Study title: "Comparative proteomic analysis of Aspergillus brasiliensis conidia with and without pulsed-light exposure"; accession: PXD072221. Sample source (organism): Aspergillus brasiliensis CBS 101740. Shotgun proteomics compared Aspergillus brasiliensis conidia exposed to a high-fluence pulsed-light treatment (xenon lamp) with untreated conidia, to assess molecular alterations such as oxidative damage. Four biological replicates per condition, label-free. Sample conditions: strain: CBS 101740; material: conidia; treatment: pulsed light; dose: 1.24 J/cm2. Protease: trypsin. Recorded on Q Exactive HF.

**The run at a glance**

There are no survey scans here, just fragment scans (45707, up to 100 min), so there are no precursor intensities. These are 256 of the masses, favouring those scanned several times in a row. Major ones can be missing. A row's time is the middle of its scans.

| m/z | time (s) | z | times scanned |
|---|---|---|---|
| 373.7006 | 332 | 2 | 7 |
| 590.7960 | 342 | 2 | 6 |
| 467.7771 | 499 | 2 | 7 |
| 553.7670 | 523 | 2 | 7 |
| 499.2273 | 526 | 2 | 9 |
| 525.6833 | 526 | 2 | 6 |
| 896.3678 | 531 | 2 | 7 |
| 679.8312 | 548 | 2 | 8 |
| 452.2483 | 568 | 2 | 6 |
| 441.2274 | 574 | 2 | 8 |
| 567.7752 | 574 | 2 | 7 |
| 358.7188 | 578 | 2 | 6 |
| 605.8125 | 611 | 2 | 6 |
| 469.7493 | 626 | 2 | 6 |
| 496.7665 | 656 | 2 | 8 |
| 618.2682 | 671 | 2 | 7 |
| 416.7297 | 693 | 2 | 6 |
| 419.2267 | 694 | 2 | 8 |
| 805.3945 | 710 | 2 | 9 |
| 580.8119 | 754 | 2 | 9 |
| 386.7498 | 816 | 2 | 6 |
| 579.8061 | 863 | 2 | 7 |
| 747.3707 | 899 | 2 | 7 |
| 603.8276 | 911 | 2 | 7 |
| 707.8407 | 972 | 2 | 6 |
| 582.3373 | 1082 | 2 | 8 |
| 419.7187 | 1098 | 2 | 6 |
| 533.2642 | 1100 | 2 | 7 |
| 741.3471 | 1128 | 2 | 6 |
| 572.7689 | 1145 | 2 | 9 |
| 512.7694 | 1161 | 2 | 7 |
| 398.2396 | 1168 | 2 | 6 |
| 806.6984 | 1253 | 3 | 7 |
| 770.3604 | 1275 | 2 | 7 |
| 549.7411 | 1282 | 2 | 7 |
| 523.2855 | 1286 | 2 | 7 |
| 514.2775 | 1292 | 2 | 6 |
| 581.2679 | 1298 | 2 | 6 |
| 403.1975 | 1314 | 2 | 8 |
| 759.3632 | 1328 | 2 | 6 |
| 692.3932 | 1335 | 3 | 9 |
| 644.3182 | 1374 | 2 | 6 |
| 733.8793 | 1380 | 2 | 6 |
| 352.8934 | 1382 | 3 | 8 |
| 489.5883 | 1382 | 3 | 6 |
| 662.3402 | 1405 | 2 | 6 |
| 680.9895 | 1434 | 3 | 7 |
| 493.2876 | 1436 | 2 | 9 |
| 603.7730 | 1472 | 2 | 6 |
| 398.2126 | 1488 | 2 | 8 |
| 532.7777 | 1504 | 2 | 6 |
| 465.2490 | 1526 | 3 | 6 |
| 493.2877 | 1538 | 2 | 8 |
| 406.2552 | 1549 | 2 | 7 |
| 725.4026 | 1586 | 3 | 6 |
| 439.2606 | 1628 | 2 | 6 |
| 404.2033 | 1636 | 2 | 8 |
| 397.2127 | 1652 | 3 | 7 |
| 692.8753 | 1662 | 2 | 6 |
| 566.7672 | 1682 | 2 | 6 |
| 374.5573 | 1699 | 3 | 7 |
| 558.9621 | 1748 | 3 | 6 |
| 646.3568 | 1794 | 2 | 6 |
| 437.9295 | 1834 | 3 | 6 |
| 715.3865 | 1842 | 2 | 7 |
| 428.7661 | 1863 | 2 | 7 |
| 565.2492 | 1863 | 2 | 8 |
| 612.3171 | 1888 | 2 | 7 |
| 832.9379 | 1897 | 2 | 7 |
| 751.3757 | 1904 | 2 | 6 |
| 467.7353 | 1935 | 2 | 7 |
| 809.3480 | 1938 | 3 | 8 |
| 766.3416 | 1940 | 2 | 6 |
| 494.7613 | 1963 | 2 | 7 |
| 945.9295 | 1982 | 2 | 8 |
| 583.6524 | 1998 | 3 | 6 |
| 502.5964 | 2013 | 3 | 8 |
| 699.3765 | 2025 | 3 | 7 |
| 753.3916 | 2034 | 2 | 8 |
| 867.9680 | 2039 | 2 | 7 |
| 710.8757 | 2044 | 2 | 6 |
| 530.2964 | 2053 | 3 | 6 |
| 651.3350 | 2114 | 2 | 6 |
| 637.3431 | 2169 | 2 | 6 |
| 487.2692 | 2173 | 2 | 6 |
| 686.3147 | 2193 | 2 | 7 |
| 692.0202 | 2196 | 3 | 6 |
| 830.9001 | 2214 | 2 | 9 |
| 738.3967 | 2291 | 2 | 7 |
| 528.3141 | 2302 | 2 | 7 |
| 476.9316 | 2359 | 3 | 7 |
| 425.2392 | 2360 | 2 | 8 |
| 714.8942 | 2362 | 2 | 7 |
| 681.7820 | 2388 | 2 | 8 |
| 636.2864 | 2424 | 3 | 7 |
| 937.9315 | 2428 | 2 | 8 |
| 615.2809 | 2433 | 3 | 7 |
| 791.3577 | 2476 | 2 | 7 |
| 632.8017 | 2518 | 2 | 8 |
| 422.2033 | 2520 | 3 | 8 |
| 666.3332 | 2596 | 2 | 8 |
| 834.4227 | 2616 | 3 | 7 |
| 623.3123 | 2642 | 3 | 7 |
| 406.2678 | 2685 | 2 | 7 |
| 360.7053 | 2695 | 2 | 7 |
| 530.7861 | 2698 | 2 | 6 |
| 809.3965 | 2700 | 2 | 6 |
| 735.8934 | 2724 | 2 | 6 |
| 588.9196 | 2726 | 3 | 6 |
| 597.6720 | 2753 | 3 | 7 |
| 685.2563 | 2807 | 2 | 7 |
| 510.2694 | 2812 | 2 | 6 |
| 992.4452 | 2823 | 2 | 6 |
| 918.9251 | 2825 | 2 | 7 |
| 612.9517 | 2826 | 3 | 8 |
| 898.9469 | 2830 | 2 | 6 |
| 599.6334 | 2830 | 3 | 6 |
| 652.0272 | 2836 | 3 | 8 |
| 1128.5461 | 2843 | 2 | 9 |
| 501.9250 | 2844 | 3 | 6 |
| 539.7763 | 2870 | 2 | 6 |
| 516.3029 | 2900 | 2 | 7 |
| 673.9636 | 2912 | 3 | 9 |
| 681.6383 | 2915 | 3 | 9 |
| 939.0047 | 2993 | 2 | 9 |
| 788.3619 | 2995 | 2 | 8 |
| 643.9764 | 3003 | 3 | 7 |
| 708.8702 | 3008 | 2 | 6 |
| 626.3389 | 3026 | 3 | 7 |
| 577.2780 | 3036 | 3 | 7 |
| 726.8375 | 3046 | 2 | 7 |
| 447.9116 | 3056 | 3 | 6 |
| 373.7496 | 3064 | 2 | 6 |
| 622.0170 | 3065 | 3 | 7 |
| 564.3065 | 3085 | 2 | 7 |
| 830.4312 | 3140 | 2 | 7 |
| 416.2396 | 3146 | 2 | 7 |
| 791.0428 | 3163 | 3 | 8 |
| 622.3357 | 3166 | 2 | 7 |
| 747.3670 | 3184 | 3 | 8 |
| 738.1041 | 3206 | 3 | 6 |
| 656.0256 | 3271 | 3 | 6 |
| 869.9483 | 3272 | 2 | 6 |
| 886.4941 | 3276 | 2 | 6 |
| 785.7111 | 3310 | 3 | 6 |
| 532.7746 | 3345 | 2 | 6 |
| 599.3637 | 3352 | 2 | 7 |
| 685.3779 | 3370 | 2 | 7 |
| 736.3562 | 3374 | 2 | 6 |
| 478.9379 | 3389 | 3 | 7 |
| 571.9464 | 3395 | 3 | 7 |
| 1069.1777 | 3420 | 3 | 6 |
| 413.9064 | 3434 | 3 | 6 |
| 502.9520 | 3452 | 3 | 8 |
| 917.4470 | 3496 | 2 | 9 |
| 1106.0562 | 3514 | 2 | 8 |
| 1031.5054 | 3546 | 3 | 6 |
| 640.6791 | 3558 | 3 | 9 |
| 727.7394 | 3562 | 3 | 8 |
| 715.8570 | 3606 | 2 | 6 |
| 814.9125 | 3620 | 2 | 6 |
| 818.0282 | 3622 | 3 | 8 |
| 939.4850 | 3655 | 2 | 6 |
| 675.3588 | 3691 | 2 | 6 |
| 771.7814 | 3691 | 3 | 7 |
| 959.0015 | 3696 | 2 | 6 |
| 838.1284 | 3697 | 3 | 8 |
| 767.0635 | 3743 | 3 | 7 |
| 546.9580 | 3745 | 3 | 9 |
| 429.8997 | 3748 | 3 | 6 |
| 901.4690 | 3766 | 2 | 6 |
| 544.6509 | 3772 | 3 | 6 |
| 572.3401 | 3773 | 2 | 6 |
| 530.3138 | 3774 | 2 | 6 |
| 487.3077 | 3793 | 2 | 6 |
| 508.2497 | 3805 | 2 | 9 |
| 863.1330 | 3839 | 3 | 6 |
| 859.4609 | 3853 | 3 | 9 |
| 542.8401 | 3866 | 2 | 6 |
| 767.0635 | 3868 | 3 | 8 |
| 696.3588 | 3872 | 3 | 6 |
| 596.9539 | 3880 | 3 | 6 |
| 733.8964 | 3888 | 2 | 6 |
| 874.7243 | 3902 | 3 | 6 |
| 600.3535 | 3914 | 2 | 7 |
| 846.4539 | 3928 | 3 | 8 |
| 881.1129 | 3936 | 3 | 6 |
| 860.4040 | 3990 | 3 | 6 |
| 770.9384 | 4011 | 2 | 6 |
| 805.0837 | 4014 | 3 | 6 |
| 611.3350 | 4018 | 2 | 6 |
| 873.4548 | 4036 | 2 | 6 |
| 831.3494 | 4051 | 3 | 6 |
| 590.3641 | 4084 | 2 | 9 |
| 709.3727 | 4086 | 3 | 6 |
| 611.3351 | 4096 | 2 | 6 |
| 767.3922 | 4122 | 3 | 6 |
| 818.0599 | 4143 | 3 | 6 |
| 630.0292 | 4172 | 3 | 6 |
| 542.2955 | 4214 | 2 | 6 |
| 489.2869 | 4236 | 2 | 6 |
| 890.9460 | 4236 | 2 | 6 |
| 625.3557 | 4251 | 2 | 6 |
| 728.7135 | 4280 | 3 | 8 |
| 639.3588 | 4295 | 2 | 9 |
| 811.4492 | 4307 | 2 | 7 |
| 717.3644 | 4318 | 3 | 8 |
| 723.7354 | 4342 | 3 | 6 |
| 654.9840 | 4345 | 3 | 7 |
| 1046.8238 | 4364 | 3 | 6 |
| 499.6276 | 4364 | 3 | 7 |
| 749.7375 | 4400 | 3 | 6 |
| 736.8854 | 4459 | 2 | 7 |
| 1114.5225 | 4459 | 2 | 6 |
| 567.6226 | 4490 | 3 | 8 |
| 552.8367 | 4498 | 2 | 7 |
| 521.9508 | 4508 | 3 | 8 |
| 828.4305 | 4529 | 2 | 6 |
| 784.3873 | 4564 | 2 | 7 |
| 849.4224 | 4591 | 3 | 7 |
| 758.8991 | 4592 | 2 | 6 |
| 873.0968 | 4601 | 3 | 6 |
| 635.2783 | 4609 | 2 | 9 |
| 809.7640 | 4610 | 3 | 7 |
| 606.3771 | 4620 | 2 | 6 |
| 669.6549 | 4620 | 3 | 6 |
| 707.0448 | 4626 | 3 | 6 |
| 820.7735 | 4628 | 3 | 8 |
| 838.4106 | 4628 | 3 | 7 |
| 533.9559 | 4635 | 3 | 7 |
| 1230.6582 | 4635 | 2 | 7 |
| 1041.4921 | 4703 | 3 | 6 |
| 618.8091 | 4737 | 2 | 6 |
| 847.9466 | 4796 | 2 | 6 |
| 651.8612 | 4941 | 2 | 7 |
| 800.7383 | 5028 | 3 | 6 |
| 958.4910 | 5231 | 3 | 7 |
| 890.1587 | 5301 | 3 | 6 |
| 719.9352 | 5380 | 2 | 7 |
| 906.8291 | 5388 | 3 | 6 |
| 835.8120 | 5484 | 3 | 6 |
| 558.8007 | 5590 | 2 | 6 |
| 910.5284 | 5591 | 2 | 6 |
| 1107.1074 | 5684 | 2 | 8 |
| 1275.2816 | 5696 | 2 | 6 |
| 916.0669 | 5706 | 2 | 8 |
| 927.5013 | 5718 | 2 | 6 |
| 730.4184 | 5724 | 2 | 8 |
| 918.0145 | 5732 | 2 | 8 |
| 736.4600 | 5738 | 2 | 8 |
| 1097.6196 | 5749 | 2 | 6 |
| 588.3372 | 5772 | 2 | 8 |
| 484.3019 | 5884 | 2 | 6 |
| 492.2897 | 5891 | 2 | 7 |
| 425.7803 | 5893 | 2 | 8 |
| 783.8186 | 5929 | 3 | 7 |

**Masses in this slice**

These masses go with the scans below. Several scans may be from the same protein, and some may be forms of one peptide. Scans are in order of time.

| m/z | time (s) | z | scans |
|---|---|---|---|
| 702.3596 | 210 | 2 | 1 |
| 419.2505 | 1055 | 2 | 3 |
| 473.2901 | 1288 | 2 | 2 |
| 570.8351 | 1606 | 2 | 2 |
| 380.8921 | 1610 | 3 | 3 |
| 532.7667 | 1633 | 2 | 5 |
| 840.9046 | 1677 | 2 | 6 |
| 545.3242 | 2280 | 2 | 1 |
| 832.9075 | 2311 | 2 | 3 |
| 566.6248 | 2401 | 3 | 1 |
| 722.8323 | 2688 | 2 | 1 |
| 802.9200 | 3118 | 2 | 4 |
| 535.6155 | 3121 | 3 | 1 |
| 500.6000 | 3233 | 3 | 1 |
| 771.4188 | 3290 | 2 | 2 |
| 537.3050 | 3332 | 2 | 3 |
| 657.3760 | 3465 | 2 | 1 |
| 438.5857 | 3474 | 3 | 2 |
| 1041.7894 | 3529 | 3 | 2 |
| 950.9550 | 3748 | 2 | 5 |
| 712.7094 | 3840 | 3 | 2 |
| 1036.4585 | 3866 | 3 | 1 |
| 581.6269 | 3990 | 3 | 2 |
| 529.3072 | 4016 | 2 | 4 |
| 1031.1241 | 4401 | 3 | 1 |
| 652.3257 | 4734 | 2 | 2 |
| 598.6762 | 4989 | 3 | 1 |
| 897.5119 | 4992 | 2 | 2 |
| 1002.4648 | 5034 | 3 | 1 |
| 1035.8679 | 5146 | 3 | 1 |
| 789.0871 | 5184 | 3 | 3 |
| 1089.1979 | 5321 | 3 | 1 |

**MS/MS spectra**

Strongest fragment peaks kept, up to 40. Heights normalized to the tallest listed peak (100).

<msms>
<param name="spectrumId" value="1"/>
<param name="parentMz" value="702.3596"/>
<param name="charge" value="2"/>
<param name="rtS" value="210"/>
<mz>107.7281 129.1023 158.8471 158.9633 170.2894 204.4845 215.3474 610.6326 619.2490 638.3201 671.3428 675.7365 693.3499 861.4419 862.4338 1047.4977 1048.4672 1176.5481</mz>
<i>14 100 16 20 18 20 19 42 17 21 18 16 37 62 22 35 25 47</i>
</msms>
Possible sequences:
  KVEADGEGDRTVK - 90%
Protein: Histidine kinase/HSP90-like ATPase domain-containing protein (ASPBRDRAFT_131464, A0A1L9UCE4)
Ion assignments: 129.1023 is y1-H2O; 638.3201 is y12(2+); 693.3499 is parent-H2O(2+); 861.4419 is y8; 1047.4977 is y10; 1176.5481 is y11

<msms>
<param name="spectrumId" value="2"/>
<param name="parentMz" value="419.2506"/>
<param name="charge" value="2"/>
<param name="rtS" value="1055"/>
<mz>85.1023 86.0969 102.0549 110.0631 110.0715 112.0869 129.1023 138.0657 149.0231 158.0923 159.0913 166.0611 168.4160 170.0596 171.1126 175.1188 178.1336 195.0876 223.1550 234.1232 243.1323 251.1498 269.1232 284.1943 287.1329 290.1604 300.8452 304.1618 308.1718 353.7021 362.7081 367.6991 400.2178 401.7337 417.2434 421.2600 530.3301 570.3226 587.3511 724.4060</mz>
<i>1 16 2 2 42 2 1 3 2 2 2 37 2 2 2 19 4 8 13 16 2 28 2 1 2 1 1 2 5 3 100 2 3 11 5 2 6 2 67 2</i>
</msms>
Possible sequences:
  IHGILER - 99%
Protein: Cholesterol oxidase (ASPBRDRAFT_204420, A0A1L9URA2)
Ion assignments: 86.0969 is immonium L/I; 102.0549 is immonium E; 110.0715 is immonium H; 112.0869 is immonium R-NH3; 158.0923 is y1-NH3; 171.1126 is internal GI; 175.1188 is y1; 195.0876 is internal HG; 223.1550 is a2; 243.1323 is internal LE; 251.1498 is b2; 284.1943 is internal GIL; 287.1329 is y2-NH3; 290.1604 is b3-H2O; 304.1618 is y2; 308.1718 is b3; 353.7021 is y6-H2O(2+); 362.7081 is y6(2+); 400.2178 is y3-NH3; 417.2434 is y3; 421.2600 is b4; 530.3301 is y4; 570.3226 is y5-NH3; 587.3511 is y5; 724.4060 is y6

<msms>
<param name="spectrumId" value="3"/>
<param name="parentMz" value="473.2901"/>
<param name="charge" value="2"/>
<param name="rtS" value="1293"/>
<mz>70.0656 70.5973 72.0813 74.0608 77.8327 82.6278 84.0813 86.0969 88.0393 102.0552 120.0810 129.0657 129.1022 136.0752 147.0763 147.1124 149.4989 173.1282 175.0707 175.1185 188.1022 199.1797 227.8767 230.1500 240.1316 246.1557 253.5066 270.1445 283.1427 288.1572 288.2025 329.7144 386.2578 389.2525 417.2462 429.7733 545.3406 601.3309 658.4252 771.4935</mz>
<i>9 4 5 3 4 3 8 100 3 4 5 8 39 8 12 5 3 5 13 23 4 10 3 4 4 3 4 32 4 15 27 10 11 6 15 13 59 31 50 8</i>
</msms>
Possible sequences:
  SSIIKELR - 99%
Protein: Histidine kinase/HSP90-like ATPase domain-containing protein (ASPBRDRAFT_131464, A0A1L9UCE4)
Ion assignments: 84.0813 is immonium K-NH3; 86.0969 is immonium L/I; 102.0552 is immonium E; 147.0763 is a2; 175.0707 is b2; 175.1185 is y1; 270.1445 is b3-H2O; 288.1572 is b3; 288.2025 is y2; 329.7144 is y5(2+); 386.2578 is y6(2+); 417.2462 is y3; 429.7733 is y7(2+); 545.3406 is y4; 658.4252 is y5

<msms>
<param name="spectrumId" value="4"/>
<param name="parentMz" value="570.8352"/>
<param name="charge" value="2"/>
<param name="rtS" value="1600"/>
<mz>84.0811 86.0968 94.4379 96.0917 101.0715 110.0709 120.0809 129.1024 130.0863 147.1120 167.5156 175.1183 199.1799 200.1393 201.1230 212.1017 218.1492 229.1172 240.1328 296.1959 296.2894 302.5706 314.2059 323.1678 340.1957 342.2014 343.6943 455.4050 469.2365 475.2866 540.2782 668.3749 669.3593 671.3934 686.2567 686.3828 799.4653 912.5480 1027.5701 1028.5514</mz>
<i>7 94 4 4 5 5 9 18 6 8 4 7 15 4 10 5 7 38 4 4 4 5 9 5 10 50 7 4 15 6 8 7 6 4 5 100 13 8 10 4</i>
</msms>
Possible sequences:
  IDLIPNKEAK - 99%
Protein: Histidine kinase/HSP90-like ATPase domain-containing protein (ASPBRDRAFT_131464, A0A1L9UCE4)
Ion assignments: 84.0811 is immonium K-NH3; 86.0968 is immonium L/I; 129.1024 is y1-H2O; 130.0863 is y1-NH3; 147.1120 is y1; 200.1393 is y2-H2O; 201.1230 is a2; 212.1017 is internal PN; 218.1492 is y2; 229.1172 is b2; 314.2059 is a3; 340.1957 is internal PNK; 342.2014 is b3; 343.6943 is y6(2+); 469.2365 is internal PNKE; 475.2866 is y4; 540.2782 is internal PNKEA; 668.3749 is y6-H2O; 669.3593 is y6-NH3; 686.3828 is y6; 799.4653 is y7; 912.5480 is y8; 1027.5701 is y9

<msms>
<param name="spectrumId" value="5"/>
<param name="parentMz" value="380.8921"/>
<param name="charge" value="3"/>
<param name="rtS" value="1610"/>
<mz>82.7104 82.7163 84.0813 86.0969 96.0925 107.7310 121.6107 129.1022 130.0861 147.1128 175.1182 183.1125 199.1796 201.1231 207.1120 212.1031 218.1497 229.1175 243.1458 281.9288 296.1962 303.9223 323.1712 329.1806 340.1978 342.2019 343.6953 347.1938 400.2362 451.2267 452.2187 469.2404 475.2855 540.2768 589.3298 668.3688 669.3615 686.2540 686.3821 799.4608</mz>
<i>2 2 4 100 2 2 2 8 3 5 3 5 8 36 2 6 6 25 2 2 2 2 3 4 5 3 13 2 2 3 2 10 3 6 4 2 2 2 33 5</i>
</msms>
Same neutral mass as scan 4, in a different charge state and at about the same time. Recurring here: that scan's b2, b3, y1, y2, y4, y6, y6(2+) and y7.
Possible sequences:
  IDLIPNKEAK - 99%
Protein: Histidine kinase/HSP90-like ATPase domain-containing protein (ASPBRDRAFT_131464, A0A1L9UCE4)
Ion assignments: 84.0813 is immonium K-NH3; 86.0969 is immonium L/I; 129.1022 is y1-H2O; 130.0861 is y1-NH3; 147.1128 is y1; 201.1231 is a2; 212.1031 is internal PN; 218.1497 is y2; 229.1175 is b2; 243.1458 is internal NK; 329.1806 is y3-H2O; 340.1978 is internal PNK; 342.2019 is b3; 343.6953 is y6(2+); 347.1938 is y3; 400.2362 is y7(2+); 469.2404 is internal PNKE; 475.2855 is y4; 540.2768 is internal PNKEA; 589.3298 is y5; 668.3688 is y6-H2O; 669.3615 is y6-NH3; 686.3821 is y6; 799.4608 is y7

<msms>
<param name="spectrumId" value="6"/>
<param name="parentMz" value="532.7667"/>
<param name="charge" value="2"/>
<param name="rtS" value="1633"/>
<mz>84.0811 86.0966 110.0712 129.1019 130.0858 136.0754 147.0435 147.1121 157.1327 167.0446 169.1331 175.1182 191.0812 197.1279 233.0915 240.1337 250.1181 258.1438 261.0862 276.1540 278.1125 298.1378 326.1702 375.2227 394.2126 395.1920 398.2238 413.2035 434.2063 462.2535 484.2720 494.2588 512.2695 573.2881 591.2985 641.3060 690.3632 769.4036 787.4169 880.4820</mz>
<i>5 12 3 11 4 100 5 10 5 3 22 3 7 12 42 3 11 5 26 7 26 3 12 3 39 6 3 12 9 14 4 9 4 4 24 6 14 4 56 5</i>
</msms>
Possible sequences:
  YNPVESVEK - 99%
Protein: Cholesterol oxidase (ASPBRDRAFT_204420, A0A1L9URA2)
Ion assignments: 84.0811 is immonium K-NH3; 129.1019 is y1-H2O; 130.0858 is y1-NH3; 136.0754 is immonium Y; 147.1121 is y1; 169.1331 is internal PV-CO; 197.1279 is internal PV; 250.1181 is a2; 258.1438 is y2-H2O; 261.0862 is b2-NH3; 276.1540 is y2; 278.1125 is b2; 326.1702 is internal PVE; 375.2227 is y3; 394.2126 is y7(2+); 413.2035 is internal PVES; 462.2535 is y4; 512.2695 is internal PVESV; 573.2881 is y5-H2O; 591.2985 is y5; 690.3632 is y6; 769.4036 is y7-H2O; 787.4169 is y7

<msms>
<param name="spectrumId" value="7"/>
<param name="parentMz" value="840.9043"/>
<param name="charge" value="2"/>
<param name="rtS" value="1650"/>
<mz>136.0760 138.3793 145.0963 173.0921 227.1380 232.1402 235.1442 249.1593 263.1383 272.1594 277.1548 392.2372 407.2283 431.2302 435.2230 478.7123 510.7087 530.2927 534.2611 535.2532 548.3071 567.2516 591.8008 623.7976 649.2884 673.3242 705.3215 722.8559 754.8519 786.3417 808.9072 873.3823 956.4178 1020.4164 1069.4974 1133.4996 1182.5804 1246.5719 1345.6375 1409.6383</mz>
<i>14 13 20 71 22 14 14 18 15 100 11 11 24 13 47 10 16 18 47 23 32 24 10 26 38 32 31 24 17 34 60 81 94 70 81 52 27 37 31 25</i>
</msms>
Possible sequences:
  TAVYLIM[Oxidation]SHDSSQGR - 99%
Protein: Cholesterol oxidase (ASPBRDRAFT_204420, A0A1L9URA2)
Ion assignments: 136.0760 is immonium Y; 145.0963 is a2; 173.0921 is b2; 232.1402 is y2; 235.1442 is internal VY-CO; 249.1593 is internal YL-CO; 263.1383 is internal VY; 272.1594 is b3; 277.1548 is internal YL; 407.2283 is a4; 435.2230 is b4; 478.7123 is y9-CH4SO(2+); 510.7087 is y9(2+); 530.2927 is b5-H2O; 534.2611 is y5; 535.2532 is y10-CH4SO(2+); 548.3071 is b5; 567.2516 is y10(2+); 623.7976 is y11(2+); 649.2884 is y6; 673.3242 is y12-CH4SO(2+); 705.3215 is y12(2+); 722.8559 is y13-CH4SO(2+); 754.8519 is y13(2+); 786.3417 is y7; 808.9072 is parent-CH4SO(2+); 873.3823 is y8; 956.4178 is y9-CH4SO; 1020.4164 is y9; 1069.4974 is y10-CH4SO; 1133.4996 is y10; 1182.5804 is y11-CH4SO; 1246.5719 is y11; 1345.6375 is y12-CH4SO; 1409.6383 is y12

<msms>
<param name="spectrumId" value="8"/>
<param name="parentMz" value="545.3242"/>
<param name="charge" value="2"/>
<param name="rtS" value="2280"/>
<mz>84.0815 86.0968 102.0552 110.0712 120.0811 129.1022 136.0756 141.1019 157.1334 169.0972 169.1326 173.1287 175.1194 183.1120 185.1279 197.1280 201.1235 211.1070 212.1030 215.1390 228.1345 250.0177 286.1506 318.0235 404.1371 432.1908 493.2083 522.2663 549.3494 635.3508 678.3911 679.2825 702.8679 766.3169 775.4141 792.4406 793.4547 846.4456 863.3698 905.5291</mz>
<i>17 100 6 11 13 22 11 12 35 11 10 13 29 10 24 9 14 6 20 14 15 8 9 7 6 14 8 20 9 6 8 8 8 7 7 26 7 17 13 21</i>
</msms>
Possible sequences:
  ALLNEFVKR - 99%
Protein: Succinate--CoA ligase [ADP-forming] subunit alpha, mitochondrial (ASPBRDRAFT_132758, A0A1L9UAY3)
Ion assignments: 84.0815 is immonium K-NH3; 86.0968 is immonium L/I; 102.0552 is immonium E; 120.0811 is immonium F; 157.1334 is a2; 175.1194 is y1; 185.1279 is b2; 228.1345 is internal LN; 549.3494 is y4; 678.3911 is y5; 775.4141 is y6-NH3; 792.4406 is y6; 905.5291 is y7

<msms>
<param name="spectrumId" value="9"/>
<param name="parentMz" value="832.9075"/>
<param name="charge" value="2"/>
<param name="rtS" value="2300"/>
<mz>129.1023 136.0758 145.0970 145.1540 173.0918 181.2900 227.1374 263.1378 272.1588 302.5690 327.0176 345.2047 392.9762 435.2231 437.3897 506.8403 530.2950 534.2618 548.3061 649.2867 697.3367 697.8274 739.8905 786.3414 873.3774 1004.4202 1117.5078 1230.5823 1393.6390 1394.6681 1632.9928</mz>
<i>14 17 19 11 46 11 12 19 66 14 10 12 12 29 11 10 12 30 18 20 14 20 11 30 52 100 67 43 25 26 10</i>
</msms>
Against scan 7, the neutral mass is about 15.99 Da lighter. Recurring here: that scan's b2, b3, b4, b5, y5, y6, y7 and y8. Moved by the same mass, divided by the ion's charge: that scan's y9 to 1004.4202, y10 to 1117.5078, y11 to 1230.5823, y12 to 1393.6390, y12(2+) to 697.3367.
Possible sequences:
  TAVYLIMSHDSSQGR - 99%
Protein: Cholesterol oxidase (ASPBRDRAFT_204420, A0A1L9URA2)
Ion assignments: 136.0758 is immonium Y; 145.0970 is a2; 173.0918 is b2; 263.1378 is internal VY; 272.1588 is b3; 435.2231 is b4; 530.2950 is b5-H2O; 534.2618 is y5; 548.3061 is b5; 649.2867 is y6; 697.3367 is y12(2+); 786.3414 is y7; 873.3774 is y8; 1004.4202 is y9; 1117.5078 is y10; 1230.5823 is y11; 1393.6390 is y12

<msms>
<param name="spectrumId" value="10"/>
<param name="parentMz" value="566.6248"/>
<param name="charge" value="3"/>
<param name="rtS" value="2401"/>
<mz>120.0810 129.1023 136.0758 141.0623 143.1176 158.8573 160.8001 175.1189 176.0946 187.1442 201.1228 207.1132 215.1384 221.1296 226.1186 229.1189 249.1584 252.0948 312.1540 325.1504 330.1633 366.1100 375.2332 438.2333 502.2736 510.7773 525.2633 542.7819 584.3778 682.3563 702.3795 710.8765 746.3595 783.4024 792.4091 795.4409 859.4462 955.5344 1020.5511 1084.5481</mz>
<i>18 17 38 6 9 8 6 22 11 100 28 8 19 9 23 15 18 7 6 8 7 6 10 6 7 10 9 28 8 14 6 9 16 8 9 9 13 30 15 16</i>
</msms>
Possible sequences:
  TLDLGNPQLSM[Oxidation]HSIR - 99%
Protein: aspartyl aminopeptidase (ASPBRDRAFT_116002, A0A1L9UVG8)
Ion assignments: 175.1189 is y1; 187.1442 is a2; 215.1384 is b2; 312.1540 is b3-H2O; 330.1633 is b3; 375.2332 is y3; 542.7819 is y9(2+); 682.3563 is y6-CH4SO; 746.3595 is y6; 795.4409 is y7-CH4SO; 859.4462 is y7; 1020.5511 is y9-CH4SO; 1084.5481 is y9

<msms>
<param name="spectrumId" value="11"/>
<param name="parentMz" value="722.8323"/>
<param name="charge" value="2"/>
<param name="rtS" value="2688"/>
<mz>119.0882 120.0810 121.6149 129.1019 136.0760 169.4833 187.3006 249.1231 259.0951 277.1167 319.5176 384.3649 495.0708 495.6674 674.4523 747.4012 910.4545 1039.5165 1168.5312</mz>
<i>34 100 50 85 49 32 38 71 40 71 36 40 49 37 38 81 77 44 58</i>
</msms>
Possible sequences:
  FEEEYGTSDLVR - 90%
Protein: Pre-mRNA-splicing factor CLF1 (ASPBRDRAFT_174903, A0A1L9UQF2)
Ion assignments: 120.0810 is immonium F; 136.0760 is immonium Y; 249.1231 is a2; 277.1167 is b2; 747.4012 is y7; 910.4545 is y8; 1039.5165 is y9; 1168.5312 is y10

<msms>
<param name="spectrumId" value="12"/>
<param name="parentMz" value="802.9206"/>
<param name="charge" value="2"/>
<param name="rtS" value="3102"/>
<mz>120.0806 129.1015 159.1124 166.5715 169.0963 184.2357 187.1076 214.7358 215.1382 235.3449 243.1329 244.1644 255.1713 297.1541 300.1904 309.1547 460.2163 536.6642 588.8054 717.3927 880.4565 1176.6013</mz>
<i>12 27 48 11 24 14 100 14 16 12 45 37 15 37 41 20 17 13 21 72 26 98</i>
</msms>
Possible sequences:
  SVLEPAQYPQTFPK - 90%
Protein: Cholesterol oxidase (ASPBRDRAFT_204420, A0A1L9URA2)
Ion assignments: 120.0806 is immonium F; 129.1015 is y1-H2O; 159.1124 is a2; 169.0963 is b2-H2O; 187.1076 is b2; 215.1382 is internal LE-CO; 243.1329 is internal LE; 244.1644 is y2; 297.1541 is internal PAQ; 300.1904 is b3; 460.2163 is internal PAQY; 588.8054 is y10(2+); 717.3927 is y6; 880.4565 is y7; 1176.6013 is y10

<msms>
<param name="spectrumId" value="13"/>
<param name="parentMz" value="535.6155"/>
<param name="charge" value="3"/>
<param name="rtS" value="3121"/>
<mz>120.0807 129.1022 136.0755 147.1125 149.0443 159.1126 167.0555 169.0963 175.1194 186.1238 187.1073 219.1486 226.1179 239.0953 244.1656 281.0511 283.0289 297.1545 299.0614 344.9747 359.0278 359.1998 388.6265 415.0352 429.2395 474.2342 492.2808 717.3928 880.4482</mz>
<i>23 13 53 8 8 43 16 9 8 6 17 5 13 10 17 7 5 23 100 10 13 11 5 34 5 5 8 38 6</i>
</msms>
Same neutral mass as scan 12, in a different charge state and at about the same time. The peaks in common include that scan's b2, y2, y6 and y7.
Possible sequences:
  SVLEPAQYPQTFPK - 99%
Protein: Cholesterol oxidase (ASPBRDRAFT_204420, A0A1L9URA2)
Ion assignments: 120.0807 is immonium F; 129.1022 is y1-H2O; 136.0755 is immonium Y; 147.1125 is y1; 159.1126 is a2; 169.0963 is b2-H2O; 187.1073 is b2; 226.1179 is internal PQ; 244.1656 is y2; 297.1545 is internal PAQ; 359.1998 is y6(2+); 474.2342 is internal PQTF; 492.2808 is y4; 717.3928 is y6; 880.4482 is y7

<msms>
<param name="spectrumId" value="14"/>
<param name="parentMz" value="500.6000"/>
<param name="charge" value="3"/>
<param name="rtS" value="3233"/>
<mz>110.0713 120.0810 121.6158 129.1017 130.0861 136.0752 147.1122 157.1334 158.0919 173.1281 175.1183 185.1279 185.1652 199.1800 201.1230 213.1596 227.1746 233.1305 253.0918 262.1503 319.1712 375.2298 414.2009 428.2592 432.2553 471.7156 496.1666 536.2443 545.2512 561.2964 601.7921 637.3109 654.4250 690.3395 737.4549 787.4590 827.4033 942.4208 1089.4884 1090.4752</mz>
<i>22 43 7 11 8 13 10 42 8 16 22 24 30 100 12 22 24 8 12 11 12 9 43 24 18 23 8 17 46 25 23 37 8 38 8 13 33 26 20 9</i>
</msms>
Possible sequences:
  LIALFDHEEIGSR - 99%
Protein: aspartyl aminopeptidase (ASPBRDRAFT_116002, A0A1L9UVG8)
Ion assignments: 110.0713 is immonium H; 120.0810 is immonium F; 157.1334 is internal IA-CO; 158.0919 is y1-NH3; 175.1183 is y1; 185.1279 is internal IA; 199.1800 is a2; 227.1746 is b2; 253.0918 is internal DH; 262.1503 is y2; 319.1712 is y3; 414.2009 is y7(2+); 432.2553 is y4; 471.7156 is y8(2+); 536.2443 is y9-H2O(2+); 545.2512 is y9(2+); 561.2964 is y5; 601.7921 is y10(2+); 637.3109 is y11(2+); 690.3395 is y6; 827.4033 is y7; 942.4208 is y8; 1089.4884 is y9

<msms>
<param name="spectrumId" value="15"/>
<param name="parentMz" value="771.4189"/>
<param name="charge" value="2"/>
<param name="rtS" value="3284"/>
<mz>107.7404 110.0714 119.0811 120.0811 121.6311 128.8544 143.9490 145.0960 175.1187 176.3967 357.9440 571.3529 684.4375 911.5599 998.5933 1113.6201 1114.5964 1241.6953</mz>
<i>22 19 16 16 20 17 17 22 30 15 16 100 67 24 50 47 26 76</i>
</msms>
Possible sequences:
  TAQGADSNILPSVIR - 99%
Protein: aspartyl aminopeptidase (ASPBRDRAFT_116002, A0A1L9UVG8)
Ion assignments: 145.0960 is a2; 175.1187 is y1; 571.3529 is y5; 684.4375 is y6; 911.5599 is y8; 998.5933 is y9; 1113.6201 is y10

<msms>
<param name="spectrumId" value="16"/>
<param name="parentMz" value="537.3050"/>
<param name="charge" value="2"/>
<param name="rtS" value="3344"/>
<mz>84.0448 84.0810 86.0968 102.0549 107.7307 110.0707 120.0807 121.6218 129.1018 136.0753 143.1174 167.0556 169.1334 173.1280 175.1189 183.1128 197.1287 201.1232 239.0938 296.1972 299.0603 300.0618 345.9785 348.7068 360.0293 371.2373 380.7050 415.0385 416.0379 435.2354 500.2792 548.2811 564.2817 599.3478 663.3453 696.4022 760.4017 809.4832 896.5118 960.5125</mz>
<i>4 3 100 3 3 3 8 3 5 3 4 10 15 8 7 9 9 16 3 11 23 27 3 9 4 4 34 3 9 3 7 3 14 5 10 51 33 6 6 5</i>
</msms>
Possible sequences:
  ISLPVELM[Oxidation]R - 99%
Protein: Cholesterol oxidase (ASPBRDRAFT_204420, A0A1L9URA2)
Ion assignments: 84.0448 is immonium E-H2O; 86.0968 is immonium L/I; 102.0549 is immonium E; 169.1334 is internal PV-CO; 173.1280 is a2; 175.1189 is y1; 183.1128 is b2-H2O; 197.1287 is internal PV; 201.1232 is b2; 296.1972 is b3-H2O; 348.7068 is y6-CH4SO(2+); 371.2373 is y3-CH4SO; 380.7050 is y6(2+); 435.2354 is y3; 500.2792 is y4-CH4SO; 564.2817 is y4; 599.3478 is y5-CH4SO; 663.3453 is y5; 696.4022 is y6-CH4SO; 760.4017 is y6; 809.4832 is y7-CH4SO; 960.5125 is y8

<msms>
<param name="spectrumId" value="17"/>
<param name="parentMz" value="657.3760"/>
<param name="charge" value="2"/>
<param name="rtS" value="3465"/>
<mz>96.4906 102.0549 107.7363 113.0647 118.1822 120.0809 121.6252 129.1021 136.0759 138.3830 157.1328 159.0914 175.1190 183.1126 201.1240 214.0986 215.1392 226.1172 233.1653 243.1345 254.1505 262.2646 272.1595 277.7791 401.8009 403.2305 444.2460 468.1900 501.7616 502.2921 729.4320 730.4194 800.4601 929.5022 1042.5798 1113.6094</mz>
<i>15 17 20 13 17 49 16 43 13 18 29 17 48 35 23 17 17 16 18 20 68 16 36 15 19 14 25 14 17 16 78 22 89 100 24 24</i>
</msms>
Possible sequences:
  ISALEAAGVVVER - 99%
Protein: Succinate--CoA ligase [ADP-forming] subunit alpha, mitochondrial (ASPBRDRAFT_132758, A0A1L9UAY3)
Ion assignments: 102.0549 is immonium E; 175.1190 is y1; 183.1126 is b2-H2O; 201.1240 is b2; 215.1392 is internal LE-CO; 243.1345 is internal LE; 254.1505 is b3-H2O; 272.1595 is b3; 403.2305 is y3; 502.2921 is y4; 729.4320 is y7; 800.4601 is y8; 929.5022 is y9; 1042.5798 is y10; 1113.6094 is y11

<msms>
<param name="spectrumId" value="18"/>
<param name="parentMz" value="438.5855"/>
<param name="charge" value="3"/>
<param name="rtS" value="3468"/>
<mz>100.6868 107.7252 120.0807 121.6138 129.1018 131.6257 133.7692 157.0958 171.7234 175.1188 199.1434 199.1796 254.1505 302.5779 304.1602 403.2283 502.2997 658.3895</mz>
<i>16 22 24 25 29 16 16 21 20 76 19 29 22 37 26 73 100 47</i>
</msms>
Same neutral mass as scan 17, in a different charge state and at about the same time. Shared peaks include that scan's y1, y3 and y4.
Possible sequences:
  ISALEAAGVVVER - 90%
Protein: Succinate--CoA ligase [ADP-forming] subunit alpha, mitochondrial (ASPBRDRAFT_132758, A0A1L9UAY3)
Ion assignments: 129.1018 is internal GV-CO; 157.0958 is internal GV; 175.1188 is y1; 199.1434 is internal VV; 254.1505 is b3-H2O; 304.1602 is y2; 403.2283 is y3; 502.2997 is y4; 658.3895 is y6

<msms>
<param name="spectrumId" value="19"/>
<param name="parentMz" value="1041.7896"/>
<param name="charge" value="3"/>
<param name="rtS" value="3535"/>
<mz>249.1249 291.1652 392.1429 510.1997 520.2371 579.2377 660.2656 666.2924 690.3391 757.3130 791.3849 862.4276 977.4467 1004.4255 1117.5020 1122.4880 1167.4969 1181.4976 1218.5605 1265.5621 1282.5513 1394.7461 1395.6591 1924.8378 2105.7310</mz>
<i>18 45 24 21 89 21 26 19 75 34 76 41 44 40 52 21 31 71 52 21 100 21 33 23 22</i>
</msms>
Possible sequences:
  FEDGPNSTGVYM[Oxidation]QASQLTGM[Oxidation]DATGINDGSK - 90%
Protein: Cholesterol oxidase (ASPBRDRAFT_204420, A0A1L9URA2)
Ion assignments: 249.1249 is a2; 291.1652 is y3; 392.1429 is b3; 510.1997 is internal YM[Oxidation]QA; 520.2371 is y5; 660.2656 is b6; 690.3391 is y7; 791.3849 is y8; 862.4276 is y9; 977.4467 is y10; 1004.4255 is b10; 1117.5020 is y12-CH4SO; 1167.4969 is b11; 1181.4976 is y12; 1218.5605 is y13-CH4SO; 1282.5513 is y13; 1395.6591 is y14; 1924.8378 is b18-H2O

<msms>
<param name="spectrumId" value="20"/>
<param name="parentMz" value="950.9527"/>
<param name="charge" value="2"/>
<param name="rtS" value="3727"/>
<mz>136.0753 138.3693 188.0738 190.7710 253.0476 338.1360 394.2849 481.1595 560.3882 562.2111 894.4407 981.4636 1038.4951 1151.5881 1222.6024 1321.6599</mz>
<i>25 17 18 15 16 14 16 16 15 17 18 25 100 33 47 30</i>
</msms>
Possible sequences:
  DSYDVVAIGSGYGGGVAASR - 90%
Protein: Cholesterol oxidase (ASPBRDRAFT_204420, A0A1L9URA2)
Ion assignments: 136.0753 is immonium Y; 338.1360 is a3; 481.1595 is b4; 562.2111 is b5-H2O; 894.4407 is y10; 981.4636 is y11; 1038.4951 is y12; 1151.5881 is y13; 1222.6024 is y14; 1321.6599 is y15

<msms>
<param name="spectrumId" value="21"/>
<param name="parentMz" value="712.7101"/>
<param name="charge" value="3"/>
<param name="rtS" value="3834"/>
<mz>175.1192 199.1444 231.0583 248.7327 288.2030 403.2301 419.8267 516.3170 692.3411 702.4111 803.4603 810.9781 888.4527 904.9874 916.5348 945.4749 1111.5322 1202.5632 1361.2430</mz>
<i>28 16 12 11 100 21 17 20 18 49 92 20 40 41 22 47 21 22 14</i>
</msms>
Possible sequences:
  EPTPERPVGPC[Carbamidomethyl]ITSVLDLR - 90%
Protein: Cholesterol oxidase (ASPBRDRAFT_204420, A0A1L9URA2)
Ion assignments: 175.1192 is y1; 288.2030 is y2; 403.2301 is y3; 516.3170 is y4; 692.3411 is b6-H2O; 702.4111 is y6; 803.4603 is y7; 888.4527 is b8-H2O; 904.9874 is y16(2+); 916.5348 is y8; 945.4749 is b9-H2O; 1202.5632 is b11-H2O

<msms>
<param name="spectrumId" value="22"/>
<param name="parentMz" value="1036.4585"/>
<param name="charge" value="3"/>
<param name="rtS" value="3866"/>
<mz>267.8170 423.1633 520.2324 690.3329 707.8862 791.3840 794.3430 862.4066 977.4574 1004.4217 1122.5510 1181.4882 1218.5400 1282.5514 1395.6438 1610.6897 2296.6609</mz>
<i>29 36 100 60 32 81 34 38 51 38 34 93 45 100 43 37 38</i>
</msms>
Against scan 19, this peptide measures about 15.99 Da lighter. Shared peaks include that scan's b10, y5, y7, y8, y10, y12, y13 and y14.
Possible sequences:
  FEDGPNSTGVYMQASQLTGM[Oxidation]DATGINDGSK - 90%
Protein: Cholesterol oxidase (ASPBRDRAFT_204420, A0A1L9URA2)
Ion assignments: 423.1633 is internal YMQ; 520.2324 is y5; 690.3329 is y7; 791.3840 is y8; 862.4066 is y9; 977.4574 is y10; 1004.4217 is b10; 1181.4882 is y12; 1282.5514 is y13; 1395.6438 is y14; 1610.6897 is y16

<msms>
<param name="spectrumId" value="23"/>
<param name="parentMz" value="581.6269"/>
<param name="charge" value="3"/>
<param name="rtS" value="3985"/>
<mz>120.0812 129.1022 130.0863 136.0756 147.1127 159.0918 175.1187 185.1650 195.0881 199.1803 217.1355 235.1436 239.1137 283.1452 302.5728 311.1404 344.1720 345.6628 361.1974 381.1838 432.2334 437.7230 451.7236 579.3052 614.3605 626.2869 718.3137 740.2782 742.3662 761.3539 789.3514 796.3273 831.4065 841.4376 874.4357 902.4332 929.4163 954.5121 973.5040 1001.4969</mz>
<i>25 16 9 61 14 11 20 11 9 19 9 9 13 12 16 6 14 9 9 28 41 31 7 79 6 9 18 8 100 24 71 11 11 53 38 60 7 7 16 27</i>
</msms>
Possible sequences:
  APDREGYIVYFAWR - 99%
Protein: Cholesterol oxidase (ASPBRDRAFT_204420, A0A1L9URA2)
Ion assignments: 120.0812 is immonium F; 136.0756 is immonium Y; 159.0918 is immonium W; 175.1187 is y1; 283.1452 is internal YF-CO; 311.1404 is internal YF; 344.1720 is y2-NH3; 361.1974 is y2; 432.2334 is y3; 451.7236 is b8(2+); 579.3052 is y4; 626.2869 is b6; 718.3137 is internal PDREGY; 742.3662 is y5; 761.3539 is a7; 789.3514 is b7; 841.4376 is y6; 874.4357 is a8; 902.4332 is b8; 954.5121 is y7; 973.5040 is a9; 1001.4969 is b9

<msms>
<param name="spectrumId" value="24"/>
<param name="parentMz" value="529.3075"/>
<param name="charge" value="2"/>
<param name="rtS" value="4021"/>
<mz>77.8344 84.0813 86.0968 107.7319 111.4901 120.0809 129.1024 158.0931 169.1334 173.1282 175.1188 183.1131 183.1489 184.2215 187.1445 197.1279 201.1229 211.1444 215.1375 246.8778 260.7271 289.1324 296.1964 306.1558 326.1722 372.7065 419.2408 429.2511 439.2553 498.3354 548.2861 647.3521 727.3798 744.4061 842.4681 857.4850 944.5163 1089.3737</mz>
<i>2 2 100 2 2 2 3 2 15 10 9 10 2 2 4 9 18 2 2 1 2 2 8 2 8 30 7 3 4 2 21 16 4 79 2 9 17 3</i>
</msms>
Compared with scan 16, the neutral mass is about 15.99 Da lighter. Recurring here: that scan's b2 and y1. Shifted by that mass, divided by the ion's charge: scan 16's y3 to 419.2408, y4 to 548.2861, y5 to 647.3521, y6 to 744.4061, y6(2+) to 372.7065.
Possible sequences:
  ISLPVELMR - 99%
Protein: Cholesterol oxidase (ASPBRDRAFT_204420, A0A1L9URA2)
Ion assignments: 86.0968 is immonium L/I; 158.0931 is y1-NH3; 169.1334 is internal PV-CO; 173.1282 is a2; 175.1188 is y1; 183.1131 is b2-H2O; 183.1489 is internal LP-CO; 197.1279 is internal PV; 201.1229 is b2; 211.1444 is internal LP; 289.1324 is y2-NH3; 296.1964 is b3-H2O; 306.1558 is y2; 326.1722 is internal PVE; 372.7065 is y6(2+); 419.2408 is y3; 429.2511 is y7(2+); 439.2553 is internal LPVE; 548.2861 is y4; 647.3521 is y5; 727.3798 is y6-NH3; 744.4061 is y6; 857.4850 is y7; 944.5163 is y8

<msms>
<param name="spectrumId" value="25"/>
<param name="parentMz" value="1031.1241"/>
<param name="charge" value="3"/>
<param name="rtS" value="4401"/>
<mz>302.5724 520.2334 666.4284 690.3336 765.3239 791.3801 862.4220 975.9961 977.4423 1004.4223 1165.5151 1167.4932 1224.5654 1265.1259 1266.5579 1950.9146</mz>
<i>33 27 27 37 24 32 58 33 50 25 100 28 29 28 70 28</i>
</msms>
Compared with scan 22, this peptide measures about 16.00 Da lighter. Recurring here: that scan's b10, y5, y7, y8, y9 and y10. Shifted by that mass: that scan's y13 to 1266.5579.
Possible sequences:
  FEDGPNSTGVYMQASQLTGMDATGINDGSK - 90%
Protein: Cholesterol oxidase (ASPBRDRAFT_204420, A0A1L9URA2)
Ion assignments: 520.2334 is y5; 690.3336 is y7; 791.3801 is y8; 862.4220 is y9; 977.4423 is y10; 1004.4223 is b10; 1165.5151 is y12; 1167.4932 is b11; 1266.5579 is y13

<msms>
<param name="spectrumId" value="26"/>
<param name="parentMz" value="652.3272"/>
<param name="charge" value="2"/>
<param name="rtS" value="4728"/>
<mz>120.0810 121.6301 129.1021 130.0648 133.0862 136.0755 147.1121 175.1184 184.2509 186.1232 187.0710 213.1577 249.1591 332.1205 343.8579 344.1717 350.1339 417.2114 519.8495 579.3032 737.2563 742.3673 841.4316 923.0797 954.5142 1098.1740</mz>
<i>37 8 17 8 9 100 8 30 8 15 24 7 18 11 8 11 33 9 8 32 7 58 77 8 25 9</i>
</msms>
Against scan 23, this peptide measures about 439.22 Da lighter. The peaks in common include scan 23's y1, y4, y5, y6 and y7. Moved by the same mass: scan 23's b6 to 187.0710 (b2 here), b7 to 350.1339 (b3 here).
Possible sequences:
  EGYIVYFAWR - 99%
Protein: Cholesterol oxidase (ASPBRDRAFT_204420, A0A1L9URA2)
Ion assignments: 120.0810 is immonium F; 136.0755 is immonium Y; 175.1184 is y1; 187.0710 is b2; 213.1577 is internal IV; 332.1205 is b3-H2O; 344.1717 is y2-NH3; 350.1339 is b3; 579.3032 is y4; 742.3673 is y5; 841.4316 is y6; 954.5142 is y7

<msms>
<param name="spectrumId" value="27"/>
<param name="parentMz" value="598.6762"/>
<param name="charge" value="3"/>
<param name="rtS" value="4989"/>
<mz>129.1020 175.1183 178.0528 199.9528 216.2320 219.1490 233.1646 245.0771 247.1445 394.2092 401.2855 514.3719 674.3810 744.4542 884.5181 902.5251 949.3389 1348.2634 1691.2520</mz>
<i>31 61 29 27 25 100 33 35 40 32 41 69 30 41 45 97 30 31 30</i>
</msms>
Possible sequences:
  FVFLGAGSIGTTEILLR - 90%
Protein: Cholesterol oxidase (ASPBRDRAFT_204420, A0A1L9URA2)
Ion assignments: 175.1183 is y1; 219.1490 is a2; 247.1445 is b2; 394.2092 is b3; 401.2855 is y3; 514.3719 is y4; 744.4542 is y6; 884.5181 is y8-H2O; 902.5251 is y8

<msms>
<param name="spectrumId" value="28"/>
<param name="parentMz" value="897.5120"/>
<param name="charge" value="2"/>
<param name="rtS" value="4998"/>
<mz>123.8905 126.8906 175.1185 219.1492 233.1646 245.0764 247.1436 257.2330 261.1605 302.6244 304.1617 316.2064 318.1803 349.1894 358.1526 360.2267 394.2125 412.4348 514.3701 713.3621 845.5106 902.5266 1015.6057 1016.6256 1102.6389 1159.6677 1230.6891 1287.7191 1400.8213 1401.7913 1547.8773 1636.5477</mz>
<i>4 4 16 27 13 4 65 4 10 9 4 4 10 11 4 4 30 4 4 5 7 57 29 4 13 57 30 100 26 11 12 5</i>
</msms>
The same neutral mass as scan 27, at another charge and at about the same time. Shared peaks include that scan's b2, b3, y1, y4 and y8.
Possible sequences:
  FVFLGAGSIGTTEILLR - 99%
Protein: Cholesterol oxidase (ASPBRDRAFT_204420, A0A1L9URA2)
Ion assignments: 175.1185 is y1; 219.1492 is a2; 233.1646 is internal FL-CO; 247.1436 is b2; 261.1605 is internal FL; 318.1803 is internal FLG; 360.2267 is internal VFL; 394.2125 is b3; 514.3701 is y4; 845.5106 is y7; 902.5266 is y8; 1015.6057 is y9; 1102.6389 is y10; 1159.6677 is y11; 1230.6891 is y12; 1287.7191 is y13; 1400.8213 is y14; 1547.8773 is y15

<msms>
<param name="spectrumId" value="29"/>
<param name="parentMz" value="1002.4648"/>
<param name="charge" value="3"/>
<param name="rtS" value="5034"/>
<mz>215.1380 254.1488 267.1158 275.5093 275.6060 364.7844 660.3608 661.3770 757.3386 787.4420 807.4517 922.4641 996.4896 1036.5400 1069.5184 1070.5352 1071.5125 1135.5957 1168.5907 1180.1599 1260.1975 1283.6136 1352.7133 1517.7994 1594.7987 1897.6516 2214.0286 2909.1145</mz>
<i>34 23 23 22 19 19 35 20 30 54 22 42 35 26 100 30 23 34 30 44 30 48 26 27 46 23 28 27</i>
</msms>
Possible sequences: unknown

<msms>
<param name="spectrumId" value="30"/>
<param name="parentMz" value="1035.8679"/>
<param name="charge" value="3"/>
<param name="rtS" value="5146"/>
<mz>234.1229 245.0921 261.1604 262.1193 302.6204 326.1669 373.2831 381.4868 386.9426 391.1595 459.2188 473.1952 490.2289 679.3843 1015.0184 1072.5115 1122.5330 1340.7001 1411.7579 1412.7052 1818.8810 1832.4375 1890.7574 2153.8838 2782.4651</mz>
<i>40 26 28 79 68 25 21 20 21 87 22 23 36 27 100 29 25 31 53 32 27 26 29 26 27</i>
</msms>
Possible sequences:
  NFEVLFLVDPIDEYAFTQLKEFDGKK - 90%
Protein: Histidine kinase/HSP90-like ATPase domain-containing protein (ASPBRDRAFT_131464, A0A1L9UCE4)
Ion assignments: 234.1229 is a2; 245.0921 is b2-NH3; 261.1604 is internal LF; 262.1193 is b2; 391.1595 is b3; 473.1952 is b4-NH3; 490.2289 is b4; 1015.0184 is y17(2+); 1072.5115 is y18(2+); 1340.7001 is y11; 1411.7579 is y12; 1818.8810 is y15

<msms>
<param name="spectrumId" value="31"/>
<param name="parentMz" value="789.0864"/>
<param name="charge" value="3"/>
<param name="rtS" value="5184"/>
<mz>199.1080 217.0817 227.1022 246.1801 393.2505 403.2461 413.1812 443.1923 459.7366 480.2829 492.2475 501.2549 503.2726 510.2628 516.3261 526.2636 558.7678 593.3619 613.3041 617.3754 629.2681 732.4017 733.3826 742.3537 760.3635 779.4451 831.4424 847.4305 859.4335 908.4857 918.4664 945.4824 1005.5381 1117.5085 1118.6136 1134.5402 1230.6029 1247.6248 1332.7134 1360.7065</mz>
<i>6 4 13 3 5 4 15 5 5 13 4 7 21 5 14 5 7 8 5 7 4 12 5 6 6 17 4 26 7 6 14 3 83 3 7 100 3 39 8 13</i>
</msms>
Possible sequences:
  RVFITDDATDLIPEWLSFVK - 99%
Protein: Histidine kinase/HSP90-like ATPase domain-containing protein (ASPBRDRAFT_131464, A0A1L9UCE4)
Ion assignments: 199.1080 is internal PE-CO; 217.0817 is internal TD; 227.1022 is internal PE; 246.1801 is y2; 393.2505 is y3; 403.2461 is b3; 413.1812 is internal PEW; 459.7366 is b8(2+); 480.2829 is y4; 501.2549 is b9-H2O(2+); 503.2726 is y8(2+); 510.2628 is b9(2+); 516.3261 is b4; 526.2636 is internal IPEW; 558.7678 is b10-H2O(2+); 593.3619 is y5; 617.3754 is b5; 732.4017 is b6; 760.3635 is internal PEWLSF; 779.4451 is y6; 847.4305 is b7; 908.4857 is y7; 918.4664 is b8; 1005.5381 is y8; 1117.5085 is b10-NH3; 1118.6136 is y9; 1134.5402 is b10; 1230.6029 is b11-NH3; 1247.6248 is b11; 1332.7134 is a12; 1360.7065 is b12

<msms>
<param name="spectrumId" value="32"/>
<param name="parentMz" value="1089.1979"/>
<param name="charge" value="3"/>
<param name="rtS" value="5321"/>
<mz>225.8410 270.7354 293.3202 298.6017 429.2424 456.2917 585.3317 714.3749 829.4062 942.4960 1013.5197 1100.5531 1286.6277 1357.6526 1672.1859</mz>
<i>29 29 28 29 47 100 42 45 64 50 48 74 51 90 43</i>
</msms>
Possible sequences:
  LDNLNSSFC[Carbamidomethyl]ATVGLIDSVADASALDEEPAIR via the M+2 peak - 85%
Protein: aspartyl aminopeptidase (ASPBRDRAFT_116002, A0A1L9UVG8)
Ion assignments: 456.2917 is y4; 585.3317 is y5; 714.3749 is y6; 829.4062 is y7; 942.4960 is y8; 1013.5197 is y9; 1100.5531 is y10; 1286.6277 is y12; 1357.6526 is y13

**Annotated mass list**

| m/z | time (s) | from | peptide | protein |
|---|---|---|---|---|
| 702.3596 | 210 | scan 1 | KVEADGEGDRTVK | Histidine kinase/HSP90-like ATPase domain-containing protein (A0A1L9UCE4) |
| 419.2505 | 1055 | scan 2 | IHGILER | Cholesterol oxidase (A0A1L9URA2) |
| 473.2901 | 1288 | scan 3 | SSIIKELR | Histidine kinase/HSP90-like ATPase domain-containing protein (A0A1L9UCE4) |
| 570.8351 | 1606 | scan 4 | IDLIPNKEAK | Histidine kinase/HSP90-like ATPase domain-containing protein (A0A1L9UCE4) |
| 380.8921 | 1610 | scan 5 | IDLIPNKEAK | Histidine kinase/HSP90-like ATPase domain-containing protein (A0A1L9UCE4) |
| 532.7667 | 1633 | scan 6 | YNPVESVEK | Cholesterol oxidase (A0A1L9URA2) |
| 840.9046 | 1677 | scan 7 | TAVYLIM[Oxidation]SHDSSQGR | Cholesterol oxidase (A0A1L9URA2) |
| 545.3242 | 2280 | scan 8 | ALLNEFVKR | Succinate--CoA ligase [ADP-forming] subunit alpha, mitochondrial (A0A1L9UAY3) |
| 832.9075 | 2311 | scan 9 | TAVYLIMSHDSSQGR | Cholesterol oxidase (A0A1L9URA2) |
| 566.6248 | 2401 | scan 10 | TLDLGNPQLSM[Oxidation]HSIR | aspartyl aminopeptidase (A0A1L9UVG8) |
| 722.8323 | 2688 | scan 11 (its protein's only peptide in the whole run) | FEEEYGTSDLVR | Pre-mRNA-splicing factor CLF1 (A0A1L9UQF2) (rests on one peptide) |
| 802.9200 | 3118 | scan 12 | SVLEPAQYPQTFPK | Cholesterol oxidase (A0A1L9URA2) |
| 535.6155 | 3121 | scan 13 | SVLEPAQYPQTFPK | Cholesterol oxidase (A0A1L9URA2) |
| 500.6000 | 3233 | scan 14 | LIALFDHEEIGSR | aspartyl aminopeptidase (A0A1L9UVG8) |
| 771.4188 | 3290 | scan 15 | TAQGADSNILPSVIR | aspartyl aminopeptidase (A0A1L9UVG8) |
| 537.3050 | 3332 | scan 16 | ISLPVELM[Oxidation]R | Cholesterol oxidase (A0A1L9URA2) |
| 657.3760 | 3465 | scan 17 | ISALEAAGVVVER | Succinate--CoA ligase [ADP-forming] subunit alpha, mitochondrial (A0A1L9UAY3) |
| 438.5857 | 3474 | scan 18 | ISALEAAGVVVER | Succinate--CoA ligase [ADP-forming] subunit alpha, mitochondrial (A0A1L9UAY3) |
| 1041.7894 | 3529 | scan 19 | FEDGPNSTGVYM[Oxidation]QASQLTGM[Oxidation]DATGINDGSK | Cholesterol oxidase (A0A1L9URA2) |
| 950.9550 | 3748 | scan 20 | DSYDVVAIGSGYGGGVAASR | Cholesterol oxidase (A0A1L9URA2) |
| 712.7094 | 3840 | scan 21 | EPTPERPVGPC[Carbamidomethyl]ITSVLDLR | Cholesterol oxidase (A0A1L9URA2) |
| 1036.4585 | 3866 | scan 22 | FEDGPNSTGVYMQASQLTGM[Oxidation]DATGINDGSK | Cholesterol oxidase (A0A1L9URA2) |
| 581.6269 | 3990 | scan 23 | APDREGYIVYFAWR | Cholesterol oxidase (A0A1L9URA2) |
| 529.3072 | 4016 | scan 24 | ISLPVELMR | Cholesterol oxidase (A0A1L9URA2) |
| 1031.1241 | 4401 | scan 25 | FEDGPNSTGVYMQASQLTGMDATGINDGSK | Cholesterol oxidase (A0A1L9URA2) |
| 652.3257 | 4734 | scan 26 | EGYIVYFAWR | Cholesterol oxidase (A0A1L9URA2) |
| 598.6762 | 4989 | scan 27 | FVFLGAGSIGTTEILLR | Cholesterol oxidase (A0A1L9URA2) |
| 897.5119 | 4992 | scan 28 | FVFLGAGSIGTTEILLR | Cholesterol oxidase (A0A1L9URA2) |
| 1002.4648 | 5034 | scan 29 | unassigned | - |
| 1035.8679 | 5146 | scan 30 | NFEVLFLVDPIDEYAFTQLKEFDGKK | Histidine kinase/HSP90-like ATPase domain-containing protein (A0A1L9UCE4) |
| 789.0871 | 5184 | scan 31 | RVFITDDATDLIPEWLSFVK | Histidine kinase/HSP90-like ATPase domain-containing protein (A0A1L9UCE4) |
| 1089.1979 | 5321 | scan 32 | LDNLNSSFC[Carbamidomethyl]ATVGLIDSVADASALDEEPAIR via the M+2 peak | aspartyl aminopeptidase (A0A1L9UVG8) |

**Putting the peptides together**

- Scans 1, 3, 4, 5, 30 and 31: 5 peptides of Histidine kinase/HSP90-like ATPase domain-containing protein (ASPBRDRAFT_131464, A0A1L9UCE4). These scans cover residues 64-73, 341-360, 489-514, 613-620 and 622-634 of its 702 residues.
- Scans 2, 6, 7, 9, 12, 13, 16, 19, 20, 21, 22, 23, 24, 25, 26, 27 and 28: 11 peptides of Cholesterol oxidase (ASPBRDRAFT_204420, A0A1L9URA2). These scans cover residues 106-134, 254-267, 296-325, 355-368, 390-406, 446-464, 503-511, 532-546 and 570-576 of its 1305 residues.
- Scans 8, 17 and 18: 2 peptides of Succinate--CoA ligase [ADP-forming] subunit alpha, mitochondrial (ASPBRDRAFT_132758, A0A1L9UAY3). These scans cover residues 301-313 and 321-329 of its 332 residues.
- Scans 10, 14, 15 and 32: 4 peptides of aspartyl aminopeptidase (ASPBRDRAFT_116002, A0A1L9UVG8). These scans cover residues 273-331 and 452-466 of its 498 residues.